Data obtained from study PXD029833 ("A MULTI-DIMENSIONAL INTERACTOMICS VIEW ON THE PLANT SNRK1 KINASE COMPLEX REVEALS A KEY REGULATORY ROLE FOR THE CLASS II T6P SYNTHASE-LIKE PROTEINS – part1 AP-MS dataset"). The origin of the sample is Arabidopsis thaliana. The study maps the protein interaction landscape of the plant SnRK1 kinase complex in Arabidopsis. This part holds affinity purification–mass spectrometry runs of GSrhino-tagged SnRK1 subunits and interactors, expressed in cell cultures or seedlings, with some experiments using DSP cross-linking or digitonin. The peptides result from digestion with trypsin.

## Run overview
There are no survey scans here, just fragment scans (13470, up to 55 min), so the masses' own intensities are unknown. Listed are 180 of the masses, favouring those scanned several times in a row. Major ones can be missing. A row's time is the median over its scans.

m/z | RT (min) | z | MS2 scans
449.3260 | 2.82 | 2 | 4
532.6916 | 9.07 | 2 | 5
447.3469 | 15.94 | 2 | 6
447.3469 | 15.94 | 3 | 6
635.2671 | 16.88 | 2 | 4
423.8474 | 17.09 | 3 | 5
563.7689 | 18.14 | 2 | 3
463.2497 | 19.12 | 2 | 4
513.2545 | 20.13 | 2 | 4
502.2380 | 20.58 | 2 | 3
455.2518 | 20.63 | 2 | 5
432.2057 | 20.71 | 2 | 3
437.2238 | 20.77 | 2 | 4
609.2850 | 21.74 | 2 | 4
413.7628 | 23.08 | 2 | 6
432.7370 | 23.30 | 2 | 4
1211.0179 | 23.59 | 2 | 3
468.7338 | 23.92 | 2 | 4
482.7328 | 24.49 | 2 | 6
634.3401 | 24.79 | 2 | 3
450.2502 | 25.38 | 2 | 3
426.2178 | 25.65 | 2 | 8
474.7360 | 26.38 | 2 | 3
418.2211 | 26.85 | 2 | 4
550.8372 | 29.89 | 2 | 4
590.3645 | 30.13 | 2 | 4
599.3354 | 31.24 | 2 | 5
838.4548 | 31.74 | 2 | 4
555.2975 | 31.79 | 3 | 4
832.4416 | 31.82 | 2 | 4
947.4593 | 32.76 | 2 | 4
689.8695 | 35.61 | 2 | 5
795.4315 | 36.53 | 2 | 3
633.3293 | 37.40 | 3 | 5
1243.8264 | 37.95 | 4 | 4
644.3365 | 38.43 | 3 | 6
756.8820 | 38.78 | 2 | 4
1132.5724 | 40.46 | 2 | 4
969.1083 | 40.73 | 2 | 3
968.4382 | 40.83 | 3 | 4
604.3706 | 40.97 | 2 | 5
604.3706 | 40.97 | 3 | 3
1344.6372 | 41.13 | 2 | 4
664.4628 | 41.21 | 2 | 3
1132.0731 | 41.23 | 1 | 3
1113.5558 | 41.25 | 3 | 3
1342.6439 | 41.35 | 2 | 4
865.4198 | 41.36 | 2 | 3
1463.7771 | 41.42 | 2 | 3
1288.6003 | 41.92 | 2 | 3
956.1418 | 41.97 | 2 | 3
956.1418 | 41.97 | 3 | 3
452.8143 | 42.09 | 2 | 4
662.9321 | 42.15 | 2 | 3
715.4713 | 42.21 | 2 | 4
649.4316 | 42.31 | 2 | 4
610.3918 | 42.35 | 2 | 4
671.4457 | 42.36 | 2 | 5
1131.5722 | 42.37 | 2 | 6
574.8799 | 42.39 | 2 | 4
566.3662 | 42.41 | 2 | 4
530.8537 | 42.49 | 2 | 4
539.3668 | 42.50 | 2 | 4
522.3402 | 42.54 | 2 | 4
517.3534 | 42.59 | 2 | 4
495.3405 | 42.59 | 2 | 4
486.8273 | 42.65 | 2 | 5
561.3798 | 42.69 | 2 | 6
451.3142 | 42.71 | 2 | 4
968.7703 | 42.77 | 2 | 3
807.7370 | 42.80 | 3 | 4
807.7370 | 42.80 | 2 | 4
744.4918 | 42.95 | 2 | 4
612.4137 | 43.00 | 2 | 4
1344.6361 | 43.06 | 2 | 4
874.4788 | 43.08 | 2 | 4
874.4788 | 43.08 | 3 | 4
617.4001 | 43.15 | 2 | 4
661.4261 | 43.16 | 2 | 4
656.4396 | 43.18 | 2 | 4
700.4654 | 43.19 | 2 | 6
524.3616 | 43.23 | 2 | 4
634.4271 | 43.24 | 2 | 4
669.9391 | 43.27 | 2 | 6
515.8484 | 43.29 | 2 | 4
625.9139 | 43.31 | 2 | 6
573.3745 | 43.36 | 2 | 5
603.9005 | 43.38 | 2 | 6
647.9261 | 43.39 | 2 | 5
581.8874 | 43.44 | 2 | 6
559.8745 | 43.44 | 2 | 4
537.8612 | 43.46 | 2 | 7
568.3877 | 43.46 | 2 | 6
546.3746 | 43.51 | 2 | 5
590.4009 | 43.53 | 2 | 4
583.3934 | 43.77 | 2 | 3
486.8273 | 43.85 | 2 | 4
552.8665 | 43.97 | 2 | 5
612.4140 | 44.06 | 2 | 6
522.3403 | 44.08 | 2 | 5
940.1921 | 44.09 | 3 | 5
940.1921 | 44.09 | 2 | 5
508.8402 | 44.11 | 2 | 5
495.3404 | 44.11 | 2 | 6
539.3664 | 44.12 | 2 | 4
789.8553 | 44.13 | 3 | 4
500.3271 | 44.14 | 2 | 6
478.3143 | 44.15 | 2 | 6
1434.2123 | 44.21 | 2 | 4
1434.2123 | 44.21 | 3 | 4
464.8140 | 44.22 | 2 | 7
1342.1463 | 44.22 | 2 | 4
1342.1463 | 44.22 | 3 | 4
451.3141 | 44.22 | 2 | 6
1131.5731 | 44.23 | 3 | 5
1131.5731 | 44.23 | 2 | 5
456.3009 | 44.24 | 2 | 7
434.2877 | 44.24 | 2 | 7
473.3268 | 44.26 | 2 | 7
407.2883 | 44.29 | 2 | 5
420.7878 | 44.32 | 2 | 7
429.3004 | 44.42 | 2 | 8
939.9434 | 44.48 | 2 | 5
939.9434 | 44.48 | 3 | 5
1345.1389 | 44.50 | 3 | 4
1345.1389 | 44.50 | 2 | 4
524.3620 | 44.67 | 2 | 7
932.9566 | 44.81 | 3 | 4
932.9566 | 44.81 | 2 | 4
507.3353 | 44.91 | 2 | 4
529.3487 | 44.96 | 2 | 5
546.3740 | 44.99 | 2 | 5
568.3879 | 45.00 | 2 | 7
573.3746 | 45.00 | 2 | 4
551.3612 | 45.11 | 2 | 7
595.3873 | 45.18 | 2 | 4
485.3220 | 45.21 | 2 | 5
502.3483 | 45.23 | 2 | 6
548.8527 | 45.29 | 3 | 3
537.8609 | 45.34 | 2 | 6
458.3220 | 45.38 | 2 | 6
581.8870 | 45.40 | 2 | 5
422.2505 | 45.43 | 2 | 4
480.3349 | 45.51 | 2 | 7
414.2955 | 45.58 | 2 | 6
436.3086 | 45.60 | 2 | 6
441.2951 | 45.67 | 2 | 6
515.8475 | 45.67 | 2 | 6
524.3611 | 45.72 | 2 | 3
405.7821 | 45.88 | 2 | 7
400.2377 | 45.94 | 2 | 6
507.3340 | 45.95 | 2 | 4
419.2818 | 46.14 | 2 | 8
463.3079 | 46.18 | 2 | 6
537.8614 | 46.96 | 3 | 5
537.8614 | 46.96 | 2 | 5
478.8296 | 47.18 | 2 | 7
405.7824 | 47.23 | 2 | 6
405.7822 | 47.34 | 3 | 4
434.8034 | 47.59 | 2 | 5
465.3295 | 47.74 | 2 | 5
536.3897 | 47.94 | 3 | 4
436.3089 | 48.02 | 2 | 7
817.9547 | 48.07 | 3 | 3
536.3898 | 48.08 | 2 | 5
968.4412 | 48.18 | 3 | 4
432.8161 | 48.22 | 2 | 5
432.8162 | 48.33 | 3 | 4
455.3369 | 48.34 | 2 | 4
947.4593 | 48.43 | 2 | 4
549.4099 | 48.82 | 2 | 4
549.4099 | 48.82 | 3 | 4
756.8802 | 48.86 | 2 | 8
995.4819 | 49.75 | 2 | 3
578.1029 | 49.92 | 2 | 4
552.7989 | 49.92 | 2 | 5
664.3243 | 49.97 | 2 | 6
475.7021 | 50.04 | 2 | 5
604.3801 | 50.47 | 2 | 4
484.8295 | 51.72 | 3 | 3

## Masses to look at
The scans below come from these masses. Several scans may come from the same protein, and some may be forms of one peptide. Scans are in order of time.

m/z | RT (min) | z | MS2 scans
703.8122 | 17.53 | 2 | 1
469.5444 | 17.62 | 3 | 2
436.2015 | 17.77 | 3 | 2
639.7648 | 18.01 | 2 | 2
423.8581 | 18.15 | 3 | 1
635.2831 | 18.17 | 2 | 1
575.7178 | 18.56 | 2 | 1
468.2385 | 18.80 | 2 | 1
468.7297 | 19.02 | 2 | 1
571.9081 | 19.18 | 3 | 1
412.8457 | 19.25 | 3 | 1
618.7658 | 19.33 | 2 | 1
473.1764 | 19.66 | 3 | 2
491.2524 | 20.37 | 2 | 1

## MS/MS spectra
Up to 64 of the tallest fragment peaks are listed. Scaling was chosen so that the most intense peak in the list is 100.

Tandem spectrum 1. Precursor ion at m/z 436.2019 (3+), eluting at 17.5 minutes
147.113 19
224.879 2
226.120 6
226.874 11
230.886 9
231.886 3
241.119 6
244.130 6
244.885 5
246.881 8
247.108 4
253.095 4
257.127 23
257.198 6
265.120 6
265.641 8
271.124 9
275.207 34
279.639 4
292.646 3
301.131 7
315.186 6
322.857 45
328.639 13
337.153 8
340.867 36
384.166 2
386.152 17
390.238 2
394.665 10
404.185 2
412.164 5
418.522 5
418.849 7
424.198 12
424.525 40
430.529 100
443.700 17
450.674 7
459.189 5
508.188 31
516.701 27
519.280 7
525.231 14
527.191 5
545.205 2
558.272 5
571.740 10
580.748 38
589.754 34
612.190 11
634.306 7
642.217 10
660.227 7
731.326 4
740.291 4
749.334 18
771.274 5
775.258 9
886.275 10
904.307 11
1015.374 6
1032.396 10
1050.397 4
Peak assignments:
mz,ion
147.113,y1
275.207,y2
390.238,y3
519.280,y4
634.306,y5
749.334,y6
443.700,y7++
525.231,y8++
589.754,y9++
558.272,b4
279.639,b4++
337.153,b5++
394.665,b6++
459.189,b7++
1032.396,b8
516.701,b8++
580.748,b9++
257.198,y2-H2O
731.326,y6-H2O
241.119,b2-NH3
404.185,b3-NH3
271.124,b4-NH3++
328.639,b5-NH3++
386.152,b6-NH3++
450.674,b7-NH3++
1015.374,b8-NH3
508.188,b8-NH3++
571.740,b9-H2O++
430.529,prec-NH3+++
244.130,DK internal
253.095,HD internal
301.131,YH internal
545.205,EYHD internal
Ranking:
1) KEYHDDEDKK [0.99]
Source protein: Uncharacterized protein (AXX17_At3g31880, A0A178VBF3)

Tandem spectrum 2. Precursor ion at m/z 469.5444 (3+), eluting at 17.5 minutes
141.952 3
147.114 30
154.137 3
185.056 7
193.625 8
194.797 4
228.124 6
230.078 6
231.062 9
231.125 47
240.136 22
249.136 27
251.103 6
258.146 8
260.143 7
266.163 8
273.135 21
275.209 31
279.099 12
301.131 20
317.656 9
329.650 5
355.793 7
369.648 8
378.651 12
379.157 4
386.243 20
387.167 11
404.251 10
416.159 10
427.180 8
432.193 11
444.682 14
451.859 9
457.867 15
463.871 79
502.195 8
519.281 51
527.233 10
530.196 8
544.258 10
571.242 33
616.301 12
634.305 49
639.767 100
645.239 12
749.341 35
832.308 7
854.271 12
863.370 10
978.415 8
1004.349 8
Peak assignments:
mz,ion
147.114,y1
275.209,y2
404.251,y3
519.281,y4
260.143,y4++
634.305,y5
317.656,y5++
749.341,y6
863.370,y7
432.193,y7++
978.415,y8
571.242,y9++
639.767,y10++
266.163,b2
544.258,b4
329.650,b5++
387.167,b6++
444.682,b7++
502.195,b8++
386.243,y3-H2O
193.625,y3-H2O++
616.301,y5-H2O
249.136,b2-NH3
527.233,b4-NH3
378.651,b6-NH3++
463.871,prec-NH3+++
230.078,DN internal
231.062,DD internal
240.136,EK-H2O internal
251.103,YD-CO internal
258.146,EK internal
273.135,HY-CO internal
279.099,YD internal
301.131,HY internal
416.159,HYD internal
Ranking:
1) KHYDNDDDEKK [0.99]
Source protein: Uncharacterized protein (AXX17_At3g31880, A0A178VBF3)

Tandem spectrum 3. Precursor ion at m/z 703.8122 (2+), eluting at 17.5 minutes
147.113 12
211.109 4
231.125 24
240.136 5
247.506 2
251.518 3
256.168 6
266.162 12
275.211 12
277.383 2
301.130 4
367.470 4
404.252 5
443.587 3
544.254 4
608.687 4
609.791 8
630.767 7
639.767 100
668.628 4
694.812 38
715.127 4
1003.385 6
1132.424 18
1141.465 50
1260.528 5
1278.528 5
Same neutral mass as scan 2, at another charge and at about the same time. Shared peaks include scan 2's b2, b4, y1, y2, y3 and y10++.
Peak assignments:
mz,ion
147.113,y1
275.211,y2
404.252,y3
1141.465,y9
1278.528,y10
639.767,y10++
266.162,b2
544.254,b4
1003.385,b8
1132.424,b9
1260.528,b10
630.767,b10++
694.812,prec-H2O++
301.130,HY internal
Ranking:
1) KHYDNDDDEKK [0.90]
2) KHYNDDDDEKK [0.05]
The fragments do not clearly separate these candidates.
Source protein: Uncharacterized protein (AXX17_At3g31880, A0A178VBF3)

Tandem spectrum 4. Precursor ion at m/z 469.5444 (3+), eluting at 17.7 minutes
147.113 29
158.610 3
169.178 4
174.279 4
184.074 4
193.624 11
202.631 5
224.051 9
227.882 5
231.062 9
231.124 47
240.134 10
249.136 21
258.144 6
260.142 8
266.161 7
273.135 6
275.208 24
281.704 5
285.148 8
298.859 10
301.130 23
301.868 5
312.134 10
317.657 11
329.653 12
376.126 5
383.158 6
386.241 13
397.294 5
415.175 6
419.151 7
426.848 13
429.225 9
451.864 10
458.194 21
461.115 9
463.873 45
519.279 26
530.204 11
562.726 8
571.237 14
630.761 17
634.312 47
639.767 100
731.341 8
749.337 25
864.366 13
Peak assignments:
mz,ion
147.113,y1
275.208,y2
202.631,y3++
519.279,y4
260.142,y4++
634.312,y5
317.657,y5++
749.337,y6
864.366,y7
571.237,y9++
639.767,y10++
426.848,y10+++
266.161,b2
429.225,b3
329.653,b5++
630.761,b10++
386.241,y3-H2O
193.624,y3-H2O++
562.726,y9-NH3++
249.136,b2-NH3
463.873,prec-NH3+++
231.062,DD internal
240.134,EK-H2O internal
258.144,EK internal
273.135,HY-CO internal
301.130,HY internal
415.175,HYN internal
461.115,DDDD internal
530.204,HYND internal
Ranking:
1) KHYNDDDDEKK [0.90]
2) KHYDNDDDEKK [0.05]
The fragments do not clearly separate these candidates.
Source protein: Uncharacterized protein (AXX17_At3g31880, A0A178VBF3)

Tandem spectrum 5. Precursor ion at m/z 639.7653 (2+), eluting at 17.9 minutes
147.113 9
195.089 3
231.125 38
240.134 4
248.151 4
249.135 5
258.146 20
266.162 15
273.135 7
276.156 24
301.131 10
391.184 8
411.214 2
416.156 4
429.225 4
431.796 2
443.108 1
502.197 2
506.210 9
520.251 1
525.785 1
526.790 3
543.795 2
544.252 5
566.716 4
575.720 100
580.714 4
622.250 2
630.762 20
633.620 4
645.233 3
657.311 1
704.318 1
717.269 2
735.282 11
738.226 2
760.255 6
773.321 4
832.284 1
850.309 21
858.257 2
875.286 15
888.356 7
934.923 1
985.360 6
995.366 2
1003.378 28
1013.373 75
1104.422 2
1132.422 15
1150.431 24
Compared with scan 3, the neutral mass is about 128.09 Da lighter. Recurring here: that scan's b2, b4, b8, b9 and y1. Moved by the same mass, divided by the ion's charge: that scan's b10++ to 566.716 (b9++ here), y3 to 276.156 (y2 here), y9 to 1013.373 (y8 here), y10 to 1150.431 (y9 here), y10++ to 575.720 (y9++ here).
Peak assignments:
mz,ion
147.113,y1
276.156,y2
391.184,y3
506.210,y4
735.282,y6
850.309,y7
1013.373,y8
1150.431,y9
575.720,y9++
266.162,b2
429.225,b3
544.252,b4
773.321,b6
888.356,b7
1003.378,b8
502.197,b8++
1132.422,b9
566.716,b9++
258.146,y2-H2O
717.269,y6-H2O
995.366,y8-H2O
248.151,b2-H2O
249.135,b2-NH3
411.214,b3-H2O
985.360,b8-H2O
1104.422,a9
630.762,prec-H2O++
273.135,HY-CO internal
301.131,HY internal
416.156,HYD internal
Ranking:
1) KHYDNDDDEK [0.99]
Source protein: Uncharacterized protein (AXX17_At3g31880, A0A178VBF3)

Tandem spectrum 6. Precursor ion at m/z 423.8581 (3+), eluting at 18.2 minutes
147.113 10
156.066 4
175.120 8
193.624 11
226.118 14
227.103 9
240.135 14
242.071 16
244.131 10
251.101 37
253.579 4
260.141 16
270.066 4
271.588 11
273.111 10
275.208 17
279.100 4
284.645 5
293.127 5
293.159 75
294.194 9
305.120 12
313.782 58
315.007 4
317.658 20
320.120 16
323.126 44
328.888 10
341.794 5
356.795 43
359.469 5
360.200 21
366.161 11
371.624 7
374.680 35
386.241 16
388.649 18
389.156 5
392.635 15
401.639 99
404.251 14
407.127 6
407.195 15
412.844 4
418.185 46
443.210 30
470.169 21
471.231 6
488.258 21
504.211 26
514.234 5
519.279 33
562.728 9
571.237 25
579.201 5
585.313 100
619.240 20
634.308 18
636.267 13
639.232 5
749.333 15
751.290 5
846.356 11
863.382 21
Peak assignments:
mz,ion
147.113,y1
275.208,y2
404.251,y3
519.279,y4
260.141,y4++
634.308,y5
317.658,y5++
749.333,y6
863.382,y7
571.237,y9++
244.131,b2
407.195,b3
636.267,b5
751.290,b6
386.241,y3-H2O
193.624,y3-H2O++
366.161,y6-H2O++
846.356,y7-NH3
562.728,y9-NH3++
226.118,b2-H2O
227.103,b2-NH3
504.211,b4-NH3
619.240,b5-NH3
418.185,prec-NH3+++
Ranking:
1) KDYNDDDEKK [0.99]
Source protein: Uncharacterized protein (AXX17_At3g31880, A0A178VBF3)

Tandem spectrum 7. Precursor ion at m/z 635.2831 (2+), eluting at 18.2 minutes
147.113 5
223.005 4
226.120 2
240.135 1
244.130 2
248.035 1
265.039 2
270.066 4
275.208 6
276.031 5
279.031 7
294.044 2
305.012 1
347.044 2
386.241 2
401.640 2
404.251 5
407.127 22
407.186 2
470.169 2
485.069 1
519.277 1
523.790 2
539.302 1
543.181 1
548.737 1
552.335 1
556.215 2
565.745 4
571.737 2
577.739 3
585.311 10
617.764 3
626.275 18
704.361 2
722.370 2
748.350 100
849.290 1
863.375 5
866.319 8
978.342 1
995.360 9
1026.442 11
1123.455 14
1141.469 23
Same neutral mass as scan 6, in a different charge state and at about the same time. Shared peaks include that scan's b2, y1, y2, y3, y4 and y7.
Peak assignments:
mz,ion
147.113,y1
275.208,y2
404.251,y3
519.277,y4
863.375,y7
1026.442,y8
1141.469,y9
244.130,b2
866.319,b7
995.360,b8
1123.455,b9
386.241,y3-H2O
226.120,b2-H2O
849.290,b7-NH3
978.342,b8-NH3
626.275,prec-H2O++
Ranking:
1) KDYNDDDEKK [0.99]
Source protein: Uncharacterized protein (AXX17_At3g31880, A0A178VBF3)

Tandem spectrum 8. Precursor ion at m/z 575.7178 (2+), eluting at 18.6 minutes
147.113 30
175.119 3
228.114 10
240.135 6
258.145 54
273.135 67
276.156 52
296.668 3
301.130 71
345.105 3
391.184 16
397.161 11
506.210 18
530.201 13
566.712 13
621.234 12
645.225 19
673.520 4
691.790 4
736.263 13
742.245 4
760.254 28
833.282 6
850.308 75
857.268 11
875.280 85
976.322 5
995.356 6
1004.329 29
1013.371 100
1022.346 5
Peak assignments:
mz,ion
147.113,y1
276.156,y2
391.184,y3
506.210,y4
621.234,y5
736.263,y6
850.308,y7
1013.371,y8
301.130,b2
530.201,b4
645.225,b5
760.254,b6
875.280,b7
1004.329,b8
258.145,y2-H2O
833.282,y7-NH3
995.356,y8-H2O
397.161,b3-H2O
742.245,b6-H2O
857.268,b7-H2O
273.135,a2
566.712,prec-H2O++
345.105,NDD internal
Ranking:
1) HYNDDDDEK [0.99]
Source protein: Uncharacterized protein (AXX17_At3g31880, A0A178VBF3)

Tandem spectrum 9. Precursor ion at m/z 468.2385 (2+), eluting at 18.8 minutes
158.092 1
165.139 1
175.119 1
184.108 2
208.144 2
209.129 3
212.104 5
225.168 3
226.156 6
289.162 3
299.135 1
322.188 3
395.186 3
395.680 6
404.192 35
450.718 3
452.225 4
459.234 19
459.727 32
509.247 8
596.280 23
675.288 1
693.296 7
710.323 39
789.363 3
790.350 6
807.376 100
Peak assignments:
mz,ion
175.119,y1
289.162,y3
452.225,y4
509.247,y5
596.280,y6
710.323,y7
807.376,y8
404.192,y8++
226.156,b2
158.092,y1-NH3
693.296,y7-NH3
789.363,y8-H2O
790.350,y8-NH3
395.186,y8-H2O++
395.680,y8-NH3++
208.144,b2-H2O
209.129,b2-NH3
322.188,b3-H2O
459.234,prec-H2O++
459.727,prec-NH3++
184.108,PN-CO internal
212.104,PN internal
299.135,PNS internal
Ranking:
1) KPNSGYGGR [0.99]
Source protein: Uncharacterized protein (AXX17_At3g31880, A0A178VBF3)

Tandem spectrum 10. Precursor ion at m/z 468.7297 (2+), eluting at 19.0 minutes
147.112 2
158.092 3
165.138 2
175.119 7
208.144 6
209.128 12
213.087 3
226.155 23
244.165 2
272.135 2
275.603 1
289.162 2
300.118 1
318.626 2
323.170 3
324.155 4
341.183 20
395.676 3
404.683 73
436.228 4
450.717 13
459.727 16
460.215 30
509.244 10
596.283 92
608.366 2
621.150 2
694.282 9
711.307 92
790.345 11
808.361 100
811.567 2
Relative to scan 9, this peptide measures about 0.98 Da heavier. The peaks in common include scan 9's b2, y1, y3, y5 and y6. Shifted by that mass, divided by the ion's charge: scan 9's y7 to 711.307, y8 to 808.361, y8++ to 404.683.
Peak assignments:
mz,ion
175.119,y1
289.162,y3
509.244,y5
596.283,y6
711.307,y7
808.361,y8
404.683,y8++
226.155,b2
341.183,b3
158.092,y1-NH3
272.135,y3-NH3
694.282,y7-NH3
790.345,y8-H2O
395.676,y8-H2O++
208.144,b2-H2O
209.128,b2-NH3
323.170,b3-H2O
324.155,b3-NH3
459.727,prec-H2O++
460.215,prec-NH3++
213.087,PN[+0.9840] internal
300.118,PN[+0.9840]S internal
Ranking:
1) KPN[+0.9840]SGYGGR [0.99]
Source protein: Uncharacterized protein (AXX17_At3g31880, A0A178VBF3)

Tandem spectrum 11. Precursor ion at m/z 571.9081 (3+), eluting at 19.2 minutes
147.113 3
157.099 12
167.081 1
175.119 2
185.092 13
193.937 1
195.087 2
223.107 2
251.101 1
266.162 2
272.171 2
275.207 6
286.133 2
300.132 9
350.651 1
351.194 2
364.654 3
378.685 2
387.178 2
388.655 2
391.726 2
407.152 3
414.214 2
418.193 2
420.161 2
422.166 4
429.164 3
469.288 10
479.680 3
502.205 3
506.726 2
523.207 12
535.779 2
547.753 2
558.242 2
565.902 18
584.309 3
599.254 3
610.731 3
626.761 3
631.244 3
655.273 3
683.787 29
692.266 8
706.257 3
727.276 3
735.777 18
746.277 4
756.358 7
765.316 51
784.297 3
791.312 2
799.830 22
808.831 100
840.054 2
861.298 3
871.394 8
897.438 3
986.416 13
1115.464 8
Peak assignments:
mz,ion
147.113,y1
275.207,y2
469.288,y4
584.309,y5
756.358,y7
378.685,y7++
871.394,y8
986.416,y9
1115.464,y10
626.761,y11++
655.273,y12++
683.787,y13++
765.316,y14++
808.831,y15++
185.092,b2
599.254,b6
300.132,b6++
364.654,b7++
422.166,b8++
479.680,b9++
784.297,b15++
799.830,y15-H2O++
167.081,b2-H2O
157.099,a2
565.902,prec-H2O+++
195.087,GH internal
223.107,SY-CO internal
251.101,SY internal
266.162,HK internal
Ranking:
1) PSYGGHEDDGDDGHKK [0.99]
Source protein: Uncharacterized protein (AXX17_At3g31880, A0A178VBF3)

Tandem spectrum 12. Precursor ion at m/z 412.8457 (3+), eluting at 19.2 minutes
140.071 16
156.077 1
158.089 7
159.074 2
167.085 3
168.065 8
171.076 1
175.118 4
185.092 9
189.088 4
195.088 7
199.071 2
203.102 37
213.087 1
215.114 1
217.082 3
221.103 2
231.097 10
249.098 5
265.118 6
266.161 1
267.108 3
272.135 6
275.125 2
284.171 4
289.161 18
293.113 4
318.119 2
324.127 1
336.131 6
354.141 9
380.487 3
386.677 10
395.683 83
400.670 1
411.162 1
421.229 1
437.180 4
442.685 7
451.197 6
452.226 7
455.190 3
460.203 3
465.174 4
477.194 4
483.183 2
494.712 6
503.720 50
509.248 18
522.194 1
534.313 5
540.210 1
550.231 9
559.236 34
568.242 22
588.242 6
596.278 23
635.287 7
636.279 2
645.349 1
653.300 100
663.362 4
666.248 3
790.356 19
Peak assignments:
mz,ion
175.118,y1
289.161,y3
452.226,y4
509.248,y5
596.278,y6
653.300,y7
790.356,y8
395.683,y8++
460.203,y9++
503.720,y10++
568.242,y11++
231.097,b2
215.114,y2-NH3
272.135,y3-NH3
635.287,y7-H2O
636.279,y7-NH3
386.677,y8-H2O++
451.197,y9-H2O++
494.712,y10-H2O++
559.236,y11-H2O++
213.087,b2-H2O
203.102,a2
189.088,ES-CO internal
195.088,HG internal
199.071,ES-H2O internal
217.082,ES internal
249.098,EH-H2O internal
267.108,EH internal
324.127,EHG internal
336.131,SEH-H2O internal
354.141,SEH internal
411.162,SEHG internal
483.183,ESEH internal
Ranking:
1) TESEHGSGYGGR [0.99]
Source protein: Uncharacterized protein (AXX17_At3g31880, A0A178VBF3)

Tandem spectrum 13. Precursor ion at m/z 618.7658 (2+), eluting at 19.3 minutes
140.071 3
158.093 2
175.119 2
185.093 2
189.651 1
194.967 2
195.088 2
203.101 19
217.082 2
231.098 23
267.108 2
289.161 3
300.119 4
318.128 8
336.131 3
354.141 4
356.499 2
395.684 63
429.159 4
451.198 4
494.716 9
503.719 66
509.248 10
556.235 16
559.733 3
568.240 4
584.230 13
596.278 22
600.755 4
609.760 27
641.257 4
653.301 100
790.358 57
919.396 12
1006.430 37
Same neutral mass as scan 12, at another charge and at about the same time. Recurring here: scan 12's y3, y5, y6, y7, y8, y8++, y10++ and y11++.
Peak assignments:
mz,ion
175.119,y1
289.161,y3
509.248,y5
596.278,y6
653.301,y7
790.358,y8
395.684,y8++
919.396,y9
1006.430,y10
503.719,y10++
568.240,y11++
231.098,b2
318.128,b3
584.230,b5
641.257,b6
158.093,y1-NH3
451.198,y9-H2O++
494.716,y10-H2O++
559.733,y11-NH3++
300.119,b3-H2O
429.159,b4-H2O
203.101,a2
556.235,a5
609.760,prec-H2O++
195.088,HG internal
217.082,ES internal
267.108,EH internal
336.131,SEH-H2O internal
354.141,SEH internal
Ranking:
1) TESEHGSGYGGR [0.99]
Source protein: Uncharacterized protein (AXX17_At3g31880, A0A178VBF3)

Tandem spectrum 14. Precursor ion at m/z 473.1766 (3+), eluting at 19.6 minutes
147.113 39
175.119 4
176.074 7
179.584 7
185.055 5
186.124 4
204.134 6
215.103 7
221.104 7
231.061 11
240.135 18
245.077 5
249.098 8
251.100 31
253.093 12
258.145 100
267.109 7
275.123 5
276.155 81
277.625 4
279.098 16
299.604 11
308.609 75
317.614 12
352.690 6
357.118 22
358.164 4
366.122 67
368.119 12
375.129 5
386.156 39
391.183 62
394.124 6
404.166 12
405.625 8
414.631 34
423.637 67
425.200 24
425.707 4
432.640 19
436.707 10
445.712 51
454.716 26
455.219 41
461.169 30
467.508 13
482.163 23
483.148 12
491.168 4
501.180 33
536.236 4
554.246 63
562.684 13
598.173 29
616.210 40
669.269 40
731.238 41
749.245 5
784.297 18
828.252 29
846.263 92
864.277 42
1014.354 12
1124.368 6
Peak assignments:
mz,ion
147.113,y1
276.155,y2
391.183,y3
554.246,y4
277.625,y4++
669.269,y5
784.297,y6
1014.354,y8
267.109,b2
404.166,b3
317.614,b5++
749.245,b6
375.129,b6++
864.277,b7
432.640,b7++
258.145,y2-H2O
536.236,y4-H2O
249.098,b2-H2O
386.156,b3-H2O
501.180,b4-H2O
251.100,b4-H2O++
616.210,b5-H2O
308.609,b5-H2O++
731.238,b6-H2O
366.122,b6-H2O++
846.263,b7-H2O
423.637,b7-H2O++
1124.368,b9-H2O
562.684,b9-H2O++
231.061,DD internal
245.077,DE internal
253.093,HD internal
275.123,HH internal
279.098,DY internal
368.119,HDD internal
394.124,DDY internal
483.148,HDDD internal
Ranking:
1) EHHDDDDYDEK [0.99]
Source protein: Uncharacterized protein (AXX17_At3g31880, A0A178VBF3)

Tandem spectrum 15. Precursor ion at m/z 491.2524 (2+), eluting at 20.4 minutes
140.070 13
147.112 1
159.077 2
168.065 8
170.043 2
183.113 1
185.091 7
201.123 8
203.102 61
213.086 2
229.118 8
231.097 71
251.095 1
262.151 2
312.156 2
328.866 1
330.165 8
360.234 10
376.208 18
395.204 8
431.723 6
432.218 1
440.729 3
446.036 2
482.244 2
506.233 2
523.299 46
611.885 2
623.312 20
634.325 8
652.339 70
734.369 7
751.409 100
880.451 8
Peak assignments:
mz,ion
147.112,y1
360.234,y3
523.299,y4
262.151,y4++
652.339,y5
751.409,y6
376.208,y6++
880.451,y7
440.729,y7++
231.097,b2
330.165,b3
634.325,y5-H2O
431.723,y7-H2O++
432.218,y7-NH3++
213.086,b2-H2O
312.156,b3-H2O
203.102,a2
482.244,prec-H2O++
201.123,EV-CO internal
229.118,EV internal
506.233,EYGR internal
Ranking:
1) TEVEYGRK [0.99]
Source protein: Uncharacterized protein (AXX17_At3g31880, A0A178VBF3)

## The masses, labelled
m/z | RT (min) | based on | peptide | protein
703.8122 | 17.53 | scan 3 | KHYDNDDDEKK | Uncharacterized protein (A0A178VBF3)
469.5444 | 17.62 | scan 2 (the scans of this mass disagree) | KHYDNDDDEKK | Uncharacterized protein (A0A178VBF3)
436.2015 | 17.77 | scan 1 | KEYHDDEDKK | Uncharacterized protein (A0A178VBF3)
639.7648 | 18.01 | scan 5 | KHYDNDDDEK | Uncharacterized protein (A0A178VBF3)
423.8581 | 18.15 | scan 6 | KDYNDDDEKK | Uncharacterized protein (A0A178VBF3)
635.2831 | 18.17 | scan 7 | KDYNDDDEKK | Uncharacterized protein (A0A178VBF3)
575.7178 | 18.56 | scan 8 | HYNDDDDEK | Uncharacterized protein (A0A178VBF3)
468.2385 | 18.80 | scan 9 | KPNSGYGGR | Uncharacterized protein (A0A178VBF3)
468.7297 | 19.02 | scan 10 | KPN[+0.9840]SGYGGR | Uncharacterized protein (A0A178VBF3)
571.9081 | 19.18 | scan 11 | PSYGGHEDDGDDGHKK | Uncharacterized protein (A0A178VBF3)
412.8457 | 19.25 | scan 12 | TESEHGSGYGGR | Uncharacterized protein (A0A178VBF3)
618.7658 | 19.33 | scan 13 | TESEHGSGYGGR | Uncharacterized protein (A0A178VBF3)
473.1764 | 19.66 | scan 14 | EHHDDDDYDEK | Uncharacterized protein (A0A178VBF3)
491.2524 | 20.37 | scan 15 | TEVEYGRK | Uncharacterized protein (A0A178VBF3)

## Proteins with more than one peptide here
- Scans 1, 2, 3, 4, 5, 6, 7, 8, 9, 10, 11, 12, 13, 14 and 15: 11 peptides of Uncharacterized protein (AXX17_At3g31880, A0A178VBF3). These scans cover residues 97-125, 133-148, 195-205, 210-219, 222-232, 266-275 and 278-288 of its 312 residues.